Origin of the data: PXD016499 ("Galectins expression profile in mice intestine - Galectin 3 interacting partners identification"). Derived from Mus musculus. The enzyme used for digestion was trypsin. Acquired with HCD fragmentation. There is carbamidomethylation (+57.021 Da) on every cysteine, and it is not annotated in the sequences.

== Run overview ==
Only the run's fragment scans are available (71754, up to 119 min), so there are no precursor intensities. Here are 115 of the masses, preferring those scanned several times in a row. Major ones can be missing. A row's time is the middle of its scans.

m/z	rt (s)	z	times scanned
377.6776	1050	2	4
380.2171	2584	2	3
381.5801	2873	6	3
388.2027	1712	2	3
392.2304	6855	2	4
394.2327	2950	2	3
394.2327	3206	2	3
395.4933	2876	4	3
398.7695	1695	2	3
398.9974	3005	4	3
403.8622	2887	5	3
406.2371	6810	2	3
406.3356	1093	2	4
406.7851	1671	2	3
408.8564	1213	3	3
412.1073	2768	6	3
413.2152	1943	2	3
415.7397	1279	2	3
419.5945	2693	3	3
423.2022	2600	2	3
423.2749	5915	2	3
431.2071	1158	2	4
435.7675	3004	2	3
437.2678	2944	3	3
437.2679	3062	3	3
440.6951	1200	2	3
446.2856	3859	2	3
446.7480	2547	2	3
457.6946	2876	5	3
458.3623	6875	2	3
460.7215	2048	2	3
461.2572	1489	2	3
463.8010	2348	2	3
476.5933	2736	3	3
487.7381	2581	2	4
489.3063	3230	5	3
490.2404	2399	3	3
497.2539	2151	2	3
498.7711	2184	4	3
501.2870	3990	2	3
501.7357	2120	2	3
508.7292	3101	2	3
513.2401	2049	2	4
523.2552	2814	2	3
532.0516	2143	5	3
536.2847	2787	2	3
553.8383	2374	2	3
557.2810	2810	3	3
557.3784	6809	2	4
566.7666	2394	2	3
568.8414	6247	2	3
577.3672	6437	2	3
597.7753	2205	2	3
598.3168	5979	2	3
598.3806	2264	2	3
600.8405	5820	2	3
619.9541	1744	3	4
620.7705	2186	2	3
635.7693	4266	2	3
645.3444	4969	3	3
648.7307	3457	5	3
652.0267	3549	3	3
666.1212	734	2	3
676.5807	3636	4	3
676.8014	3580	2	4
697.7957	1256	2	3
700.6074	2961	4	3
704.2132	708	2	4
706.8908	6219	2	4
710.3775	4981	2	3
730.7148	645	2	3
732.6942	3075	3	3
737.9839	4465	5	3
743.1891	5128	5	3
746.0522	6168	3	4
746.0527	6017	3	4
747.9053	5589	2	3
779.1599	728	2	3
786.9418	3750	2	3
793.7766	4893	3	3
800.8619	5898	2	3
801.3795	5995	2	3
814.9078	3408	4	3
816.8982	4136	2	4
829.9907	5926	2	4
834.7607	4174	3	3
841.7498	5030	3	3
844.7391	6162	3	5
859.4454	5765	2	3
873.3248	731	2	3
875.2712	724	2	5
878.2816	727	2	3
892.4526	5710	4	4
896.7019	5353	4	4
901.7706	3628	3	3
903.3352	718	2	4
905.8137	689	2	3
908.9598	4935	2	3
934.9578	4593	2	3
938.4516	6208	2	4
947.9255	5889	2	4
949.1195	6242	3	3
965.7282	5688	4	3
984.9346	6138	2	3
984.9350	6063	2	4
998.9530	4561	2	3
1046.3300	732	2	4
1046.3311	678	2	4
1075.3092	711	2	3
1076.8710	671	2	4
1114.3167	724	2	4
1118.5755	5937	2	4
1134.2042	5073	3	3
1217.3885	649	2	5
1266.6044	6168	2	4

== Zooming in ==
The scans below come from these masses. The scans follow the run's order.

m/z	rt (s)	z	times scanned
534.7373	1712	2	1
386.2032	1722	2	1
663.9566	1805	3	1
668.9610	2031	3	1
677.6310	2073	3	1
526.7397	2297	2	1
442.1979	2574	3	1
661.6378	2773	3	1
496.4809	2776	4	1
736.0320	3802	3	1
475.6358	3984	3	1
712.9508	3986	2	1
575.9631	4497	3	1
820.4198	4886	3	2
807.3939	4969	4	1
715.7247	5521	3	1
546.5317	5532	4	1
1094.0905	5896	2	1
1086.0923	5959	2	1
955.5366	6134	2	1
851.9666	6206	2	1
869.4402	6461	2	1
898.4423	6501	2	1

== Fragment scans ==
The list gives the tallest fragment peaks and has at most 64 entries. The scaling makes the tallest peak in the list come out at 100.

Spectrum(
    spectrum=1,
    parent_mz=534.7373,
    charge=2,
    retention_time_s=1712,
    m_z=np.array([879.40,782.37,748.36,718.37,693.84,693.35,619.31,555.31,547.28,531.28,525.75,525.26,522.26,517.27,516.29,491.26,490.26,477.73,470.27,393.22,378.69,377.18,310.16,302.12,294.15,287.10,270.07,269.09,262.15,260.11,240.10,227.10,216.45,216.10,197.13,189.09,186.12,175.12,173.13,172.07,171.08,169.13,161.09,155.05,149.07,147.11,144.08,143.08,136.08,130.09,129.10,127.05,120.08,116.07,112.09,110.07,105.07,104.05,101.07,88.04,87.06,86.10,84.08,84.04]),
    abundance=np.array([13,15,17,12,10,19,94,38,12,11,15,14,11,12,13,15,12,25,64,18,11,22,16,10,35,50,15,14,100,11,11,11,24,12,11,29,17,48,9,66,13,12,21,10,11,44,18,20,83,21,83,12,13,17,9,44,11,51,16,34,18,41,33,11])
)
Call: NGDYPEVM[Oxidation]K
Reliability: confident, 99%
Alternatives: nothing close
Fragment assignments: 147.11 y1 +K, 294.15 y2 +M[Oxidation], 393.22 y3 +V, 522.26 y4 +E, 619.31 y5 +P, 310.16 y5^2, 782.37 y6 +Y, 172.07 b2 +NG, 287.10 b3 +D, 129.10 y1-H2O, 130.09 y1-NH3, 555.31 y5-CH4SO, 155.05 b2-NH3, 269.09 b3-H2O, 270.07 b3-NH3, 87.06 a1, 144.08 a2, 84.04 imm E-H2O, 84.08 imm K-NH3, 88.04 imm D, 104.05 imm M, 136.08 imm Y

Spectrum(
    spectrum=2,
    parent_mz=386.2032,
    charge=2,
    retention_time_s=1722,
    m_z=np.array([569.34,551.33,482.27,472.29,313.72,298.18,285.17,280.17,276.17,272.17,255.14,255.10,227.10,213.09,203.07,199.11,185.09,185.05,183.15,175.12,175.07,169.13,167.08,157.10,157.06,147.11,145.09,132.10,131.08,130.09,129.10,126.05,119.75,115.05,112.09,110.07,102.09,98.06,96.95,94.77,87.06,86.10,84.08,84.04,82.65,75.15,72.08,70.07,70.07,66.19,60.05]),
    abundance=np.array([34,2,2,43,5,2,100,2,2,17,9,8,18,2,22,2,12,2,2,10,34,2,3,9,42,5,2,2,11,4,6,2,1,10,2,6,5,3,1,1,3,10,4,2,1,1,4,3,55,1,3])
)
Call: SDPSLPR
Reliability: probable, 85%
Alternatives: something else [unlikely, 15%]
Fragment assignments: 175.12 y1 +R, 272.17 y2 +P, 472.29 y4 +SL, 569.34 y5 +P, 285.17 y5^2, 203.07 b2 +SD, 255.14 y2-NH3, 551.33 y5-H2O, 276.17 y5-H2O^2, 185.05 b2-H2O, 60.05 a1, 175.07 a2, 157.10 int(PS-CO), 167.08 int(PS-H2O), 185.09 int(PS), 213.09 int(DP), 280.17 int(PSL-H2O), 298.18 int(PSL), 70.07 imm P, 86.10 imm L/I, 112.09 imm R-NH3

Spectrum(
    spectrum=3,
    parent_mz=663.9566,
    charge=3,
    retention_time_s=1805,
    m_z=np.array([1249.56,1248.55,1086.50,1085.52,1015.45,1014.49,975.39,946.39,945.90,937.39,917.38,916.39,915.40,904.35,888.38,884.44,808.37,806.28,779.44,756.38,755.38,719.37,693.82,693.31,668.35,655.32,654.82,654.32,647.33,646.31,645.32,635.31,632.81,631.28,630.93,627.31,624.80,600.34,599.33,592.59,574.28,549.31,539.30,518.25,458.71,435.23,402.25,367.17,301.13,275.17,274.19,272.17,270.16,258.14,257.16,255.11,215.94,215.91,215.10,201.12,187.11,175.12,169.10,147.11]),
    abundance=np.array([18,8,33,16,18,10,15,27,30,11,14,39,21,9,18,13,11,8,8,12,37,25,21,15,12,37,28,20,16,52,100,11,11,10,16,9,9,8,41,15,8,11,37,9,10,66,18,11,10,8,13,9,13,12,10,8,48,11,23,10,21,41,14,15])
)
Call: unidentified

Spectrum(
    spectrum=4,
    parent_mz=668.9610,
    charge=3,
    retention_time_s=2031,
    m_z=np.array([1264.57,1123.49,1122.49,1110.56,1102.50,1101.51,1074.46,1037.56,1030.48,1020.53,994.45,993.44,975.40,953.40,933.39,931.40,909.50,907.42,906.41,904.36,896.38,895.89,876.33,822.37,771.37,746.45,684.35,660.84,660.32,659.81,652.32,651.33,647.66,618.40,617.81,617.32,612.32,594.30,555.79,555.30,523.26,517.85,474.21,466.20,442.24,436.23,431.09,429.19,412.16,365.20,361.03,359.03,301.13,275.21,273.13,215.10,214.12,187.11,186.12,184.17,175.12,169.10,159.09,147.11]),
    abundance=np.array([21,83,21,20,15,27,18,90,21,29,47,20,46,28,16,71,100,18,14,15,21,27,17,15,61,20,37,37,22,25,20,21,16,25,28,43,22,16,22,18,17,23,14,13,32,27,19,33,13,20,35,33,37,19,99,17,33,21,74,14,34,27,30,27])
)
Call: VDCTQHYAVCSEH[Oxidation]QVR
Reliability: likely, 70%
Alternatives: something else [unlikely, 30%]
Fragment assignments: 175.12 y1 +R, 555.30 y4 +H[Oxidation]QV, 684.35 y5 +E, 771.37 y6 +S, 931.40 y7 +C, 466.20 y7^2, 1030.48 y8 +V, 1101.51 y9 +A, 1264.57 y10 +Y, 895.89 y14^2, 953.40 y15^2 +D, 215.10 b2 +VD, 904.36 b7, 975.40 b8 +A, 1074.46 b9 +V, 187.11 a2, 429.19 int(QHY)

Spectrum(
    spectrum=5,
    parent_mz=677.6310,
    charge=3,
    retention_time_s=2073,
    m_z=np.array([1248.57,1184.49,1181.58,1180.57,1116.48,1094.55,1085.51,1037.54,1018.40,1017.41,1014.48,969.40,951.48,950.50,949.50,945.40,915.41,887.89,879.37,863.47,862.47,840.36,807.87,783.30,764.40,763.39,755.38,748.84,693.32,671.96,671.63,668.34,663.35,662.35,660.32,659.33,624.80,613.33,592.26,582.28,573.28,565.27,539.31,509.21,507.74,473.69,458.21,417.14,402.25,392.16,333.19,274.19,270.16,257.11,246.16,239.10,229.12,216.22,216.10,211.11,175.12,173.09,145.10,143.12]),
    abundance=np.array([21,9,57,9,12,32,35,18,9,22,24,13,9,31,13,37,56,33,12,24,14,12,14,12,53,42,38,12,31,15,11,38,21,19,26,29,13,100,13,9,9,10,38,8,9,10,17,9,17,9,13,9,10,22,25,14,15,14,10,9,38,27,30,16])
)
Call: [Acetyl]-VDCTQHYAVCSEHQVR
Reliability: likely, 80%
Alternatives: something else [unlikely, 20%]
Fragment assignments: 175.12 y1 +R, 274.19 y2 +V, 402.25 y3 +Q, 539.31 y4 +H, 270.16 y4^2, 668.34 y5 +E, 755.38 y6 +S, 915.41 y7 +C, 458.21 y7^2, 1014.48 y8 +V, 507.74 y8^2, 1085.51 y9 +A, 1248.57 y10 +Y, 624.80 y10^2, 693.32 y11^2 +H, 807.87 y13^2 +TQ, 887.89 y14^2 +C, 592.26 y14^3, 945.40 y15^2 +D, 257.11 b2 +[Acetyl]-VD, 417.14 b3 +C, 783.30 b6 +TQH, 392.16 b6^2, 473.69 b7^2 +Y, 1017.41 b8 +A, 509.21 b8^2, 1116.48 b9 +V, 748.84 y12-NH3^2, 879.37 y14-NH3^2, 239.10 b2-H2O, 229.12 a2, 671.63 parent-H2O^3, 671.96 parent-NH3^3

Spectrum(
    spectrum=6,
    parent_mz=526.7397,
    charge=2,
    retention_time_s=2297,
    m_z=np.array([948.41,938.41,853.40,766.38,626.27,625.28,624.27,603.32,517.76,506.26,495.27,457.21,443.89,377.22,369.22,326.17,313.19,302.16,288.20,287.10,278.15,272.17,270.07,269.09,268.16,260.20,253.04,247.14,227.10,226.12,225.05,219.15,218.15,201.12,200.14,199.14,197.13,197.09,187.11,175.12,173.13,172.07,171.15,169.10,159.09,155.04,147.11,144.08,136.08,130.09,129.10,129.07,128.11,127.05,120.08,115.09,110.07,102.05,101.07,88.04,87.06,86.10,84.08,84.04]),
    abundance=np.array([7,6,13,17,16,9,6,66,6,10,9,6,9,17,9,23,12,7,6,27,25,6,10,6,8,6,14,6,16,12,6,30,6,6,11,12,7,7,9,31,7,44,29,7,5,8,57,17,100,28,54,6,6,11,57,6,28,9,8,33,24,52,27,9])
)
Relative to scan 1, this peptide measures about 16.00 Da lighter. Shared peaks include scan 1's b2, b3 and y1. Moved by the same mass, divided by the ion's charge: scan 1's y2 to 278.15, y3 to 377.22, y4 to 506.26, y5 to 603.32, y5^2 to 302.16.
Call: NGDYPEVMK
Reliability: confident, 99%
Alternatives: nothing close
Fragment assignments: 147.11 y1 +K, 278.15 y2 +M, 377.22 y3 +V, 506.26 y4 +E, 603.32 y5 +P, 302.16 y5^2, 766.38 y6 +Y, 172.07 b2 +NG, 287.10 b3 +D, 129.10 y1-H2O, 130.09 y1-NH3, 155.04 b2-NH3, 269.09 b3-H2O, 270.07 b3-NH3, 87.06 a1, 144.08 a2, 227.10 int(PE), 326.17 int(PEV), 457.21 int(PEVM), 84.04 imm E-H2O, 84.08 imm K-NH3, 88.04 imm D, 102.05 imm E, 136.08 imm Y

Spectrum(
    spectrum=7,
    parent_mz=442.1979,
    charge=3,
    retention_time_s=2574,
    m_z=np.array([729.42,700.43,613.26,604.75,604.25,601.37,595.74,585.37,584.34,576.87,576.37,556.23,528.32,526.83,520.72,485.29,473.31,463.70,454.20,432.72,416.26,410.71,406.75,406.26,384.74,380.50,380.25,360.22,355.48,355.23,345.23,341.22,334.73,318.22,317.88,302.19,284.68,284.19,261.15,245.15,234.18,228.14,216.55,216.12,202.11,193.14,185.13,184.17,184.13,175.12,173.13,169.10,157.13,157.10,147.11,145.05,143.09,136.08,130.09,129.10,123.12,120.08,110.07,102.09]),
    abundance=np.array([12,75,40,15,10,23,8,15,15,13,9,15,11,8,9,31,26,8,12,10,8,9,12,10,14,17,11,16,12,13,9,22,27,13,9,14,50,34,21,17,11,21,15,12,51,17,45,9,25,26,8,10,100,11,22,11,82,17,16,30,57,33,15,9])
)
Call: VNADEVGGEALGR with a calcium ion in place of two protons (+37.947 Da) (unlocalised)
Reliability: unlikely, 35%
Alternatives: something else [likely, 65%]
Fragment assignments: 175.12 y1 +R, 416.26 y4 +ALG, 520.72 y10^2, 556.23 y11^2 +A, 613.26 y12^2 +N, 454.20 y9-H2O^2, 604.25 y12-H2O^2, 604.75 y12-NH3^2

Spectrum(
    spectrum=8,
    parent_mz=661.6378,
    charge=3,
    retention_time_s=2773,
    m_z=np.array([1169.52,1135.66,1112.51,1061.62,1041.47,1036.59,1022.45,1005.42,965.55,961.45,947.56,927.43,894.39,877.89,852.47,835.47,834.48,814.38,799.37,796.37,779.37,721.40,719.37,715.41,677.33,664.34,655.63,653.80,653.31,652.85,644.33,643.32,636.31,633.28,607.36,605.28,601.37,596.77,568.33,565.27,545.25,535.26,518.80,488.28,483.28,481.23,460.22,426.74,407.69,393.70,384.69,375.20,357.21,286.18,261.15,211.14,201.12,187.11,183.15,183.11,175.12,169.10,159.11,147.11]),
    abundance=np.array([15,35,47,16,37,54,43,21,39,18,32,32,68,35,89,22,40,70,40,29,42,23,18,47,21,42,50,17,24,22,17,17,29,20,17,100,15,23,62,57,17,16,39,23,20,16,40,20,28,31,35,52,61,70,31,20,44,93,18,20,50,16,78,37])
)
Call: EVYREHFQDDVFNER
Reliability: confident, 99%
Alternatives: nothing close
Fragment assignments: 175.12 y1 +R, 565.27 y4 +FNE, 664.34 y5 +V, 779.37 y6 +D, 894.39 y7 +D, 1022.45 y8 +Q, 1169.52 y9 +F, 653.80 y10^2 +H, 796.37 y12^2 +RE, 877.89 y13^2 +Y, 927.43 y14^2 +V, 677.33 b5, 814.38 b6 +H, 407.69 b6^2, 961.45 b7 +F, 481.23 b7^2, 545.25 b8^2 +Q, 1005.42 y8-NH3, 201.12 a2, 655.63 parent-H2O^3
Probable second peptide in the scan: LPANQYTWSSR, 2+, precursor 661.83. Ions: 211.14 b2, 535.26 y4, 636.31 y5, 799.37 y6, 1041.47 y8, 1112.51 y9

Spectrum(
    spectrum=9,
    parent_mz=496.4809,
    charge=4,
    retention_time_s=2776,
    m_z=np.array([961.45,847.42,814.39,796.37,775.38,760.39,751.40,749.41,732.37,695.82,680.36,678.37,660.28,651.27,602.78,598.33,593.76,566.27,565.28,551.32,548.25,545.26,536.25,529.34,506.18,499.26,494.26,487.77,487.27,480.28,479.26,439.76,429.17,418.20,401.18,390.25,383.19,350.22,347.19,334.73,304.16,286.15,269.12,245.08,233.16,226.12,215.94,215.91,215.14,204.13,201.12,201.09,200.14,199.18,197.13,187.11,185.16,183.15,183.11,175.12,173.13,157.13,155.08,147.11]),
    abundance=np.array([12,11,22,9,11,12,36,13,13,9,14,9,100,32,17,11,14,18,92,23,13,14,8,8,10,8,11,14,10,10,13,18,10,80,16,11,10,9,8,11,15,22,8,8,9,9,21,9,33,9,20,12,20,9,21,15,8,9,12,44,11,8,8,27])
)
The same neutral mass as scan 8, in a different charge state and at about the same time. Shared peaks include that scan's b6, b7, b8^2, y1, y4 and y12^2.
Call: EVYREHFQDDVFNER
Reliability: confident, 99%
Alternatives: nothing close
Fragment assignments: 175.12 y1 +R, 304.16 y2 +E, 418.20 y3 +N, 565.28 y4 +F, 796.37 y12^2, 814.39 b6, 961.45 b7 +F, 545.26 b8^2 +Q, 602.78 b9^2 +D, 660.28 b10^2 +D, 286.15 y2-H2O, 401.18 y3-NH3, 548.25 y4-NH3, 536.25 b8-H2O^2, 593.76 b9-H2O^2, 651.27 b10-H2O^2, 201.12 a2, 506.18 int(FQDD)
Probable second peptide in the scan: EIAEAYLGK, 2+, precursor 497.27. Ions: 147.11 y1, 204.13 y2, 480.28 y4, 551.32 y5, 680.36 y6, 751.40 y7, 847.42 b8

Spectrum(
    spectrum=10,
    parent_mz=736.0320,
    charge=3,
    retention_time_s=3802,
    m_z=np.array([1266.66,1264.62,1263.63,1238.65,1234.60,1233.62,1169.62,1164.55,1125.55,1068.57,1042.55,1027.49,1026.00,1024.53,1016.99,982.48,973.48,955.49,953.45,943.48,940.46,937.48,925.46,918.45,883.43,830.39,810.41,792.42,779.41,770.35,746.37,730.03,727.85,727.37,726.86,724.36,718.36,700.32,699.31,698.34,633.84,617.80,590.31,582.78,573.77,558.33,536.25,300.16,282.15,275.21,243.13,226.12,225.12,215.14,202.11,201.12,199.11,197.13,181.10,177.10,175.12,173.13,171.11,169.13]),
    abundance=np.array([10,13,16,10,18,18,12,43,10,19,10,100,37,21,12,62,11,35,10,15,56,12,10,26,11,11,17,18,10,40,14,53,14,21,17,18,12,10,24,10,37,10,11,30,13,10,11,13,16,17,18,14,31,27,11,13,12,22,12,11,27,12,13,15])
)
Call: [Acetyl]-ISGASEKDIVHSGLAYTMER
Reliability: likely, 80%
Alternatives: something else [unlikely, 20%]
Fragment assignments: 175.12 y1 +R, 536.25 y4 +TME, 699.31 y5 +Y, 770.35 y6 +A, 883.43 y7 +L, 940.46 y8 +G, 1027.49 y9 +S, 1164.55 y10 +H, 582.78 y10^2, 1263.63 y11 +V, 746.37 y13^2 +DI, 810.41 y14^2 +K, 918.45 y16^2 +SE, 982.48 y18^2 +GA, 1026.00 y19^2 +S, 243.13 b2 +[Acetyl]-IS, 300.16 b3 +G, 830.39 b8, 943.48 b9 +I, 1042.55 b10 +V, 590.31 b11^2 +H, 573.77 y10-H2O^2, 973.48 y18-H2O^2, 1016.99 y19-H2O^2, 225.12 b2-H2O, 282.15 b3-H2O, 698.34 b7-NH3, 925.46 b9-H2O, 1024.53 b10-H2O, 215.14 a2, 730.03 parent-H2O^3, 171.11 int(GL)

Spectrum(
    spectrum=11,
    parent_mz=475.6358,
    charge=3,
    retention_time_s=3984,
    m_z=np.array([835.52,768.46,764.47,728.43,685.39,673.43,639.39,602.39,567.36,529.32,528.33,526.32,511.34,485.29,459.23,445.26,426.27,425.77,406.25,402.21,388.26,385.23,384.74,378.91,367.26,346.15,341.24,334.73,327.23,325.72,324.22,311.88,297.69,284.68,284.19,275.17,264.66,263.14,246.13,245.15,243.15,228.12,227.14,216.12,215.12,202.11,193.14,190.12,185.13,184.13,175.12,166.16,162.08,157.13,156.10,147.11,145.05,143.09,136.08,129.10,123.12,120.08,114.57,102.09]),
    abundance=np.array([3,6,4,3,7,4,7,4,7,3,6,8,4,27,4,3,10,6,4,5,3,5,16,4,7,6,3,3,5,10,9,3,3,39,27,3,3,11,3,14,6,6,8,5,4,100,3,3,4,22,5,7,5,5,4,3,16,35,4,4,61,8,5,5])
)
Call: LRLQQLATLIQK
Reliability: probable, 90%
Alternatives: nothing close
Fragment assignments: 147.11 y1 +K, 275.17 y2 +Q, 388.26 y3 +I, 602.39 y5 +TL, 673.43 y6 +A, 511.34 b4, 639.39 b5 +Q, 129.10 y1-H2O

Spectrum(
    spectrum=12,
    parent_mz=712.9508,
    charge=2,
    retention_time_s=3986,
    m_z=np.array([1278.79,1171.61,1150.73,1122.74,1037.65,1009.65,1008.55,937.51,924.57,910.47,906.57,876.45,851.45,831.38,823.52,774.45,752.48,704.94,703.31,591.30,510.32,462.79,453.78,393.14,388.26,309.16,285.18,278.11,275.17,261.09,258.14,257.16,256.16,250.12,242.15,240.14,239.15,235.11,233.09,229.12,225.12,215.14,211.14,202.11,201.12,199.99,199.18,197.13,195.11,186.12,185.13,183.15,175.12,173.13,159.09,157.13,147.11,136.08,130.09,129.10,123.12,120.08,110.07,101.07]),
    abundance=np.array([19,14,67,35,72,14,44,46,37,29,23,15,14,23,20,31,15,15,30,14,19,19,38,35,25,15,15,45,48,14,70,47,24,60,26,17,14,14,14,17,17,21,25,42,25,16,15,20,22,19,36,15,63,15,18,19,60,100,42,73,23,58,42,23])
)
Same neutral mass as scan 11, at another charge and at about the same time. Shared peaks include that scan's y1, y2 and y3.
Call: LRLQQLATLIQK
Reliability: confident, 99%
Alternatives: nothing close
Fragment assignments: 147.11 y1 +K, 275.17 y2 +Q, 388.26 y3 +I, 752.48 b6, 823.52 b7 +A, 924.57 b8 +T, 462.79 b8^2, 1037.65 b9 +L, 1150.73 b10 +I, 1278.79 b11 +Q, 129.10 y1-H2O, 130.09 y1-NH3, 257.16 y2-H2O, 258.14 y2-NH3, 453.78 b8-H2O^2, 510.32 b9-H2O^2, 1009.65 a9, 1122.74 a10, 101.07 imm Q
Probable second peptide in the scan: IAAYAYSALSQIR, 2+, precursor 713.89. Ions: 175.12 y1, 185.13 b2, 256.16 b3, 774.45 y7, 937.51 y8, 1008.55 y9, 1171.61 y10

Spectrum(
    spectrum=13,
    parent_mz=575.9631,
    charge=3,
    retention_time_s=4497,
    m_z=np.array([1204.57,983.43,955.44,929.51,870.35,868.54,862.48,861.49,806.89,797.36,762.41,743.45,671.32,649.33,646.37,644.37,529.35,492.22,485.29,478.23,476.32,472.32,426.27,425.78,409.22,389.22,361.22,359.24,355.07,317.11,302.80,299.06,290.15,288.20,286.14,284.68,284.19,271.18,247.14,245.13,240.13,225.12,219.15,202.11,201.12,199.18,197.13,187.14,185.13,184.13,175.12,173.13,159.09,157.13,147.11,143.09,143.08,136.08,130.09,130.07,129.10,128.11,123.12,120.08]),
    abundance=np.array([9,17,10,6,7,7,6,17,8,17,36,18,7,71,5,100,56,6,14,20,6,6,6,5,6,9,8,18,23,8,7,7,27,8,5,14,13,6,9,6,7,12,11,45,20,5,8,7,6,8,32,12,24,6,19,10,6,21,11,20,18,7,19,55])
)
Call: LSLAHCDWVDGLALR
Reliability: confident, 99%
Alternatives: nothing close
Fragment assignments: 175.12 y1 +R, 288.20 y2 +L, 359.24 y3 +A, 472.32 y4 +L, 529.35 y5 +G, 644.37 y6 +D, 743.45 y7 +V, 929.51 y8 +W, 1204.57 y10 +CD, 671.32 y11^2 +H, 806.89 y14^2 +SLA, 201.12 b2 +LS, 797.36 b7, 983.43 b8 +W, 492.22 b8^2, 271.18 y2-NH3, 173.13 a2, 955.44 a8, 409.22 int(SLAH), 159.09 imm W

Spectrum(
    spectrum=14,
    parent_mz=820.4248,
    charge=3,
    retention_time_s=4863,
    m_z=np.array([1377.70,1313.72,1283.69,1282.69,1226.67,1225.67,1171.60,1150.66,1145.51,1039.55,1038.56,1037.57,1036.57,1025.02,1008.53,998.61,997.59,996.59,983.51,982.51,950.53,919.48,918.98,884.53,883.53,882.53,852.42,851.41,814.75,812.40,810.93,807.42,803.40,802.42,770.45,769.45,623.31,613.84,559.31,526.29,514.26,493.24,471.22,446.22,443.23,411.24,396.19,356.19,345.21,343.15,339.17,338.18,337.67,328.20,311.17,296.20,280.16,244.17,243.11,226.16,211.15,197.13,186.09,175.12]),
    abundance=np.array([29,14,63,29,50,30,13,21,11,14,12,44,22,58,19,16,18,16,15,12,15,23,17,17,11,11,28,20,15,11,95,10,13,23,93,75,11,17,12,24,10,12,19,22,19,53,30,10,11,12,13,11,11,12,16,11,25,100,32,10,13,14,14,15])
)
Call: [Delta:H(2)C(2)]-RLDPDAIPSPIQVIEDDRNNR
Reliability: unlikely, 20%
Alternatives: [Delta:H(2)C(2)]-RIDPDAIPSPIQVIEDDRNNR [unlikely, 20%]; something else [possible, 60%]
I/L variants: identical fragment masses.
Fragment assignments (best match): 175.12 y1 +R, 559.31 y4 +RNN, 280.16 y4^2, 337.67 y5^2 +D, 918.98 y16^2, 1025.02 y18^2 +PD, 411.24 b3 +[Delta:H(2)C(2)]-RLD, 623.31 b5 +PD, 807.42 b7 +AI, 339.17 b6-NH3^2, 814.75 parent-NH3^3, 919.48 y16^2+i

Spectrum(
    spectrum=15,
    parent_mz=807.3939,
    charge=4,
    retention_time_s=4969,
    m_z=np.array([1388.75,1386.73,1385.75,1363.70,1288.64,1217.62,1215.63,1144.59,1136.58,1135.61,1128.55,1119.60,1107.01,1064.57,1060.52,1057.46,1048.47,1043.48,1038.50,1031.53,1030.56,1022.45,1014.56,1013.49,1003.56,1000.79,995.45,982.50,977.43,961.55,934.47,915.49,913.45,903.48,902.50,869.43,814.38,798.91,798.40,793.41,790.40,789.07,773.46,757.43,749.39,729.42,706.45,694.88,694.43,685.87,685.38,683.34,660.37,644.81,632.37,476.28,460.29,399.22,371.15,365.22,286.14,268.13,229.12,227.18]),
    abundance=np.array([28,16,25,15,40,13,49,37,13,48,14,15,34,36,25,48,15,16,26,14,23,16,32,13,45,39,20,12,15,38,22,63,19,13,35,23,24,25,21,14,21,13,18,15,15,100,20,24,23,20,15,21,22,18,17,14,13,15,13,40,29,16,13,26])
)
Call: ILTVEDHYYEGGIGEAVSAAVVGEPGVTVTR and a calcium ion in place of two protons (+37.947 Da), position not fixed by the fragments
Reliability: possible, 40%
Alternatives: something else [possible, 60%]
Fragment assignments: 476.28 y4, 632.37 y6 +GV, 729.42 y7 +P, 365.22 y7^2, 915.49 y9 +GE, 1014.56 y10 +V, 982.50 y21^2, 1128.55 y23^2 +YE, 1000.79 y29^3, 1038.50 y30^3 +L, 227.18 b2 +IL, 1057.46 b20^2, 1107.01 b21^2 +V, 790.40 b7-H2O, 977.43 b18-H2O^2, 1048.47 b20-H2O^2, 268.13 int(VGE-H2O), 286.14 int(VGE)

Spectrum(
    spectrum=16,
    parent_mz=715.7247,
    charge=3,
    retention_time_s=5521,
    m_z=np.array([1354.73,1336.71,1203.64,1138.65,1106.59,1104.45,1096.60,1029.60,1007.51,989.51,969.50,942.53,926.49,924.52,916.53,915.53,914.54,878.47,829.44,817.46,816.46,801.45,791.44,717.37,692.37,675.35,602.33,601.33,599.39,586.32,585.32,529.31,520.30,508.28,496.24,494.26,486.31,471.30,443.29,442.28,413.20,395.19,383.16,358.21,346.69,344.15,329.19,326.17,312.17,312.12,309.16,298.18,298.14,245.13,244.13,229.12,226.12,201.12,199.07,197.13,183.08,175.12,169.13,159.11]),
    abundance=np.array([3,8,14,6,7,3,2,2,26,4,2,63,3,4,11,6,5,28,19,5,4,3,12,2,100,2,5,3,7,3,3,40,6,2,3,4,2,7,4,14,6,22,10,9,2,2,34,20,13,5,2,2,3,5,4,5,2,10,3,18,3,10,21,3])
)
Call: DLDKPFLLPVESVYSIPGR
Reliability: confident, 99%
Alternatives: nothing close
Fragment assignments: 175.12 y1 +R, 329.19 y3 +PG, 442.28 y4 +I, 529.31 y5 +S, 692.37 y6 +Y, 346.69 y6^2, 791.44 y7 +V, 878.47 y8 +S, 1007.51 y9 +E, 1106.59 y10 +V, 1203.64 y11 +P, 602.33 y11^2, 229.12 b2 +DL, 344.15 b3 +D, 829.44 b7, 942.53 b8 +L, 520.30 b9^2 +P, 1138.65 b10 +V, 1354.73 b12 +ES, 312.17 y3-NH3, 675.35 y6-NH3, 989.51 y9-H2O, 924.52 b8-H2O, 1336.71 b12-H2O, 201.12 a2, 801.45 a7, 914.54 a8, 169.13 int(PV-CO), 197.13 int(PV), 244.13 int(DK), 245.13 int(PF), 326.17 int(PVE), 358.21 int(PFL), 413.20 int(PVES), 471.30 int(PFLL), 486.31 int(KPFL)

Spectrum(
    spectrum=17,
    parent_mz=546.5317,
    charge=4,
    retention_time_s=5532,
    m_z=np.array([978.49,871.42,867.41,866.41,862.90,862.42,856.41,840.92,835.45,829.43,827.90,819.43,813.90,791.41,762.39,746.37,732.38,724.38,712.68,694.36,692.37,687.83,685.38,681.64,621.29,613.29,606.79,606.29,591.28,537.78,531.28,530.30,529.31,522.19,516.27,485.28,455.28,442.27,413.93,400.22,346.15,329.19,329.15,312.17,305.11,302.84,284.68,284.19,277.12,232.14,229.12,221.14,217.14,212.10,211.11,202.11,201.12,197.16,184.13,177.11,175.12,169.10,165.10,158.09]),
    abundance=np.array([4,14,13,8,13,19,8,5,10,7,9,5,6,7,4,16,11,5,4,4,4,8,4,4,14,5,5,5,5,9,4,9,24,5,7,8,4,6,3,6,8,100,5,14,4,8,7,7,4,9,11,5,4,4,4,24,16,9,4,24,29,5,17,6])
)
Against scan 16, the neutral mass is about 37.95 Da heavier. Shared peaks include scan 16's b2, b7, y1, y3, y4, y5 and y6. Moved by the same mass, divided by the ion's charge: that scan's y11^2 to 621.29.
Call: DLDKPFLLPVESVYSIPGR and a calcium ion in place of two protons (+37.947 Da), position not fixed by the fragments
Reliability: probable, 90%
Alternatives: nothing close
Fragment assignments: 175.12 y1 +R, 232.14 y2 +G, 329.19 y3 +P, 165.10 y3^2, 442.27 y4 +I, 529.31 y5 +S, 692.37 y6 +Y, 621.29 y11^2, 229.12 b2 +DL, 829.43 b7, 746.37 b13^2, 827.90 b14^2 +Y, 871.42 b15^2 +S, 158.09 y1-NH3, 312.17 y3-NH3, 211.11 b2-H2O, 687.83 b12-H2O^2, 862.42 b15-H2O^2, 862.90 b15-NH3^2, 201.12 a2

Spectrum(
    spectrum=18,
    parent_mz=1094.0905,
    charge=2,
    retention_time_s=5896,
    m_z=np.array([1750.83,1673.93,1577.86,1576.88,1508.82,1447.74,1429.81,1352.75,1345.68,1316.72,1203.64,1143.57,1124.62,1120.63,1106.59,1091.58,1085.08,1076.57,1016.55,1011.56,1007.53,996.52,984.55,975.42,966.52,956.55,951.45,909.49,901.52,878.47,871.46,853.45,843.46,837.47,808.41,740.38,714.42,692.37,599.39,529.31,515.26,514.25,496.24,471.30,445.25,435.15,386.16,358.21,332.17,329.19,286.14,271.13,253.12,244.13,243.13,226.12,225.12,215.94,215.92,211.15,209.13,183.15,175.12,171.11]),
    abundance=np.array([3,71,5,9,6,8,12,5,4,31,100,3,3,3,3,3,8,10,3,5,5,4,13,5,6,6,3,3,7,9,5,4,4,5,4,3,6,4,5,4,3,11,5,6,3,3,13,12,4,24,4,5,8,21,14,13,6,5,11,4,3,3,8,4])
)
Against scan 16, the neutral mass is about 42.01 Da heavier. Shared peaks include that scan's y1, y3, y5, y6, y8, y9, y10 and y11. Moved by the same mass: that scan's b2 to 271.13, b3 to 386.16, b7 to 871.46, b8 to 984.55.
Call: [Acetyl]-DLDKPFLLPVESVYSIPGR
Reliability: likely, 80%
Alternatives: something else [unlikely, 20%]
Fragment assignments: 175.12 y1 +R, 329.19 y3 +PG, 529.31 y5 +SI, 692.37 y6 +Y, 878.47 y8 +SV, 1007.53 y9 +E, 1106.59 y10 +V, 1203.64 y11 +P, 1316.72 y12 +L, 1429.81 y13 +L, 1576.88 y14 +F, 1673.93 y15 +P, 837.47 y15^2, 901.52 y16^2 +K, 271.13 b2 +[Acetyl]-DL, 386.16 b3 +D, 514.25 b4 +K, 871.46 b7 +PFL, 984.55 b8 +L, 253.12 b2-H2O, 496.24 b4-H2O, 853.45 b7-H2O, 966.52 b8-H2O, 243.13 a2, 956.55 a8, 1085.08 parent-H2O^2, 183.15 int(LP-CO), 211.15 int(LP), 244.13 int(DK), 358.21 int(PFL), 471.30 int(PFLL)

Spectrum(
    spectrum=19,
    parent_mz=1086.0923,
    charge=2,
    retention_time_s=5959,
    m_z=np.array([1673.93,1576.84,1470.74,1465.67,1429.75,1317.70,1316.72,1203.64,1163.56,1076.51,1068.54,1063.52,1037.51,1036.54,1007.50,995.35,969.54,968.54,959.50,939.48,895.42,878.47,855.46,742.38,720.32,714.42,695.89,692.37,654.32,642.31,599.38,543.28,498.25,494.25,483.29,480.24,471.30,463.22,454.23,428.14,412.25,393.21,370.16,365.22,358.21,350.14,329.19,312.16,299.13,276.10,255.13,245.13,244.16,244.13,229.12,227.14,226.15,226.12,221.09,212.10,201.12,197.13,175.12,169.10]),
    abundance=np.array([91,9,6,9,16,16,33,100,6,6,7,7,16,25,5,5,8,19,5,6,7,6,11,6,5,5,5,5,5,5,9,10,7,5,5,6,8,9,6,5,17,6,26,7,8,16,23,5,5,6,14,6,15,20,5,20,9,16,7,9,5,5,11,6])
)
Against scan 16, this peptide measures about 26.02 Da heavier. Shared peaks include that scan's y1, y3, y6, y8, y9 and y11. Moved by the same mass: scan 16's b2 to 255.13, b3 to 370.16, b7 to 855.46, b8 to 968.54.
Call: [Delta:H(2)C(2)]-DLDKPFLLPVESVYSIPGR
Reliability: likely, 80%
Alternatives: something else [unlikely, 20%]
Fragment assignments: 175.12 y1 +R, 329.19 y3 +PG, 692.37 y6 +YSI, 878.47 y8 +SV, 1007.50 y9 +E, 1203.64 y11 +PV, 1316.72 y12 +L, 1673.93 y15 +PFL, 255.13 b2 +[Delta:H(2)C(2)]-DL, 370.16 b3 +D, 498.25 b4 +K, 742.38 b6 +PF, 855.46 b7 +L, 968.54 b8 +L, 312.16 y3-NH3, 480.24 b4-H2O, 227.14 a2, 197.13 int(PV), 201.12 int(SI), 226.15 int(KP), 229.12 int(LD), 244.13 int(DK), 245.13 int(PF), 358.21 int(PFL), 471.30 int(PFLL)

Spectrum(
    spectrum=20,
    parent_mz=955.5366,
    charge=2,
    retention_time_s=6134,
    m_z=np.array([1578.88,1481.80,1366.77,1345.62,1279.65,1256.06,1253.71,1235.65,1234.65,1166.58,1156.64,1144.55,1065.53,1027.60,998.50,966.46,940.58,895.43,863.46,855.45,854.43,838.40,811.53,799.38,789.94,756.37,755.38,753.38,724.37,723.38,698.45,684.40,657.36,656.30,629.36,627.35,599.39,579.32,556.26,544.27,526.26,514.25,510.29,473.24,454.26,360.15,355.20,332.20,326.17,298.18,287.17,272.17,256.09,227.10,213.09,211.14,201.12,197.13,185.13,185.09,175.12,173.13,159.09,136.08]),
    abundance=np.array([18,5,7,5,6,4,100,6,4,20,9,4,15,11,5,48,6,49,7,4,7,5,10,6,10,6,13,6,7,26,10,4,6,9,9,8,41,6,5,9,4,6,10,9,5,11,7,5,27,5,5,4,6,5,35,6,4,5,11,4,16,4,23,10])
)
Call: LAFPDLPESELVPLITR
Reliability: confident, 99%
Alternatives: nothing close
Fragment assignments: 175.12 y1 +R, 599.39 y5, 698.45 y6 +V, 811.53 y7 +L, 940.58 y8 +E, 1027.60 y9 +S, 1156.64 y10 +E, 1253.71 y11 +P, 627.35 y11^2, 1366.77 y12 +L, 1481.80 y13 +D, 1578.88 y14 +P, 789.94 y14^2, 863.46 y15^2 +F, 185.13 b2 +LA, 332.20 b3 +F, 544.27 b5 +PD, 657.36 b6 +L, 526.26 b5-H2O, 629.36 a6, 326.17 int(PDL), 360.15 int(FPD), 473.24 int(FPDL), 556.26 int(PESEL)

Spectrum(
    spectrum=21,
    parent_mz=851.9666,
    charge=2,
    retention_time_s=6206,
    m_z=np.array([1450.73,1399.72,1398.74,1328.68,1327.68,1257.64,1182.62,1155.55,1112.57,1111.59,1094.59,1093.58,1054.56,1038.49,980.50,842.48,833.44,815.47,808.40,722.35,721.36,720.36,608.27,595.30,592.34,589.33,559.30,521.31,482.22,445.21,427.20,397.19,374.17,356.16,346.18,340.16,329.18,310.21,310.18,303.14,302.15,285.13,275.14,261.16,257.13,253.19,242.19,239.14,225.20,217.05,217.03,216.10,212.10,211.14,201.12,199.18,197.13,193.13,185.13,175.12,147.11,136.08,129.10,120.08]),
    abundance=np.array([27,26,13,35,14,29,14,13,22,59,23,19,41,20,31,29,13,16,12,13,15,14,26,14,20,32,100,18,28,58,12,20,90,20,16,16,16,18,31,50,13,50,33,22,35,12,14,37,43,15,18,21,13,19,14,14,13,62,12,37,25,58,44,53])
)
Call: [Delta:H(2)C(2)]-LLGPNAGPDGLIPWTR
Reliability: probable, 85%
Alternatives: something else [unlikely, 15%]
Fragment assignments: 175.12 y1 +R, 559.30 y4 +PWT, 842.48 y7 +GLI, 1054.56 y9 +PD, 1111.59 y10 +G, 1182.62 y11 +A, 1450.73 y14 +GPN, 253.19 b2 +[Delta:H(2)C(2)]-LL, 310.21 b3 +G, 521.31 b5 +PN, 592.34 b6 +A, 1093.58 y10-H2O, 225.20 a2, 340.16 int(GPNA), 1094.59 y10-H2O+i

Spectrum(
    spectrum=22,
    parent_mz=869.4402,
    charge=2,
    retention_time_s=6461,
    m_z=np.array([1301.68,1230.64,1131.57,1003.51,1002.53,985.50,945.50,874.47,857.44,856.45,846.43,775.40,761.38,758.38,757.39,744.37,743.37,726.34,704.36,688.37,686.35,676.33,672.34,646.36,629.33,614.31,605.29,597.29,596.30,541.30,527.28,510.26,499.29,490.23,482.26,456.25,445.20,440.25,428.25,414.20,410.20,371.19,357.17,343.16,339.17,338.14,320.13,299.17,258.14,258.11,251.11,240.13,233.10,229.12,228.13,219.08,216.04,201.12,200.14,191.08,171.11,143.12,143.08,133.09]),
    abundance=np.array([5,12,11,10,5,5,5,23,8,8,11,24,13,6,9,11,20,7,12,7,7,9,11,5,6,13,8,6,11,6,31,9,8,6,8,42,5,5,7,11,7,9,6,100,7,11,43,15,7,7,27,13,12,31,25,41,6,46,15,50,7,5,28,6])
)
Call: DINLASFIEQVAVSMT
Reliability: confident, 99%
Alternatives: nothing close
Fragment assignments: 251.11 y2 +MT, 338.14 y3 +S, 229.12 b2 +DI, 343.16 b3 +N, 456.25 b4 +L, 527.28 b5 +A, 614.31 b6 +S, 761.38 b7 +F, 874.47 b8 +I, 1003.51 b9 +E, 1131.57 b10 +Q, 1230.64 b11 +V, 1301.68 b12 +A, 233.10 y2-H2O, 320.13 y3-H2O, 490.23 y5-H2O, 510.26 b5-NH3, 596.30 b6-H2O, 597.29 b6-NH3, 743.37 b7-H2O, 856.45 b8-H2O, 857.44 b8-NH3, 985.50 b9-H2O, 201.12 a2, 428.25 a4, 499.29 a5, 143.12 int(VA-CO), 171.11 int(VA), 191.08 int(SM-CO), 200.14 int(IN-CO), 219.08 int(SM), 228.13 int(IN), 240.13 int(AVS-H2O), 258.11 int(EQ), 258.14 int(AVS), 299.17 int(NLA), 339.17 int(EQV-H2O), 357.17 int(EQV), 371.19 int(IEQ)

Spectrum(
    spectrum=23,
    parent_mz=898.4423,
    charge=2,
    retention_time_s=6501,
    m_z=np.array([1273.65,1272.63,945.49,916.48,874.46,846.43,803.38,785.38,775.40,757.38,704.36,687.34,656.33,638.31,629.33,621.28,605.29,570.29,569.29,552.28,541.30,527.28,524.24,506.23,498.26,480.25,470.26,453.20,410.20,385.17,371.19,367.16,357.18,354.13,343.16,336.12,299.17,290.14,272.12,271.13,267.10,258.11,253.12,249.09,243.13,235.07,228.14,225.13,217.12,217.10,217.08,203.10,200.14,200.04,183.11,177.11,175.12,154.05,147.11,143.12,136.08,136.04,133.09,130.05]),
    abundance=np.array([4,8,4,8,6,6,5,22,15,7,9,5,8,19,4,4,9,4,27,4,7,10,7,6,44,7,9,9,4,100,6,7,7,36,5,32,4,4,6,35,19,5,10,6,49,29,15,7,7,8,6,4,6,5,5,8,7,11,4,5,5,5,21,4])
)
Call: [Acetyl]-DINLASFIEQVAVSM[Oxidation]T
Reliability: probable, 85%
Alternatives: something else [unlikely, 15%]
Fragment assignments: 267.10 y2 +M[Oxidation]T, 354.13 y3 +S, 453.20 y4 +V, 524.24 y5 +A, 271.13 b2 +[Acetyl]-DI, 385.17 b3 +N, 498.26 b4 +L, 569.29 b5 +A, 656.33 b6 +S, 916.48 b8 +FI, 203.10 y2-CH4SO, 249.09 y2-H2O, 290.14 y3-CH4SO, 336.12 y3-H2O, 506.23 y5-H2O, 605.29 y6-H2O, 253.12 b2-H2O, 367.16 b3-H2O, 480.25 b4-H2O, 638.31 b6-H2O, 785.38 b7-H2O, 130.05 a1, 243.13 a2, 357.18 a3, 470.26 a4, 541.30 a5, 200.14 int(IN-CO), 228.14 int(IN), 235.07 int(SM[Oxidation]), 258.11 int(EQ), 299.17 int(NLA), 371.19 int(IEQ)

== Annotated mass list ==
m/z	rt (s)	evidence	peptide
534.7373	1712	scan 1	NGDYPEVM[Oxidation]K
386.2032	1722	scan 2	SDPSLPR
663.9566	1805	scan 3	unknown
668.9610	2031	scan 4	VDCTQHYAVCSEH[Oxidation]QVR (uncertain)
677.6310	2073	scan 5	[Acetyl]-VDCTQHYAVCSEHQVR (uncertain)
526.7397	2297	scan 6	NGDYPEVMK
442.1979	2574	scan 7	VNADEVGGEALGR + a calcium ion in place of two protons (+37.947 Da) (site open) (only a guess)
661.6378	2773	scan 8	EVYREHFQDDVFNER
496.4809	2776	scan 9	EVYREHFQDDVFNER
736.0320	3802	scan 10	[Acetyl]-ISGASEKDIVHSGLAYTMER (uncertain)
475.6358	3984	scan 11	LRLQQLATLIQK
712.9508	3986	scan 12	LRLQQLATLIQK
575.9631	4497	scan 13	LSLAHCDWVDGLALR
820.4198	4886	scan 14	[Delta:H(2)C(2)]-RLDPDAIPSPIQVIEDDRNNR (only a guess)
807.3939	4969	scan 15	ILTVEDHYYEGGIGEAVSAAVVGEPGVTVTR + a calcium ion in place of two protons (+37.947 Da) (site open) (only a guess)
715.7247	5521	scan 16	DLDKPFLLPVESVYSIPGR
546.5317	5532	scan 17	DLDKPFLLPVESVYSIPGR and a calcium ion in place of two protons (+37.947 Da), position not fixed by the fragments
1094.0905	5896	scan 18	[Acetyl]-DLDKPFLLPVESVYSIPGR (uncertain)
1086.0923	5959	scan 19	[Delta:H(2)C(2)]-DLDKPFLLPVESVYSIPGR (uncertain)
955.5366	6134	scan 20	LAFPDLPESELVPLITR
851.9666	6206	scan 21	[Delta:H(2)C(2)]-LLGPNAGPDGLIPWTR
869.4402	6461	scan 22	DINLASFIEQVAVSMT
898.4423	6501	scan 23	[Acetyl]-DINLASFIEQVAVSM[Oxidation]T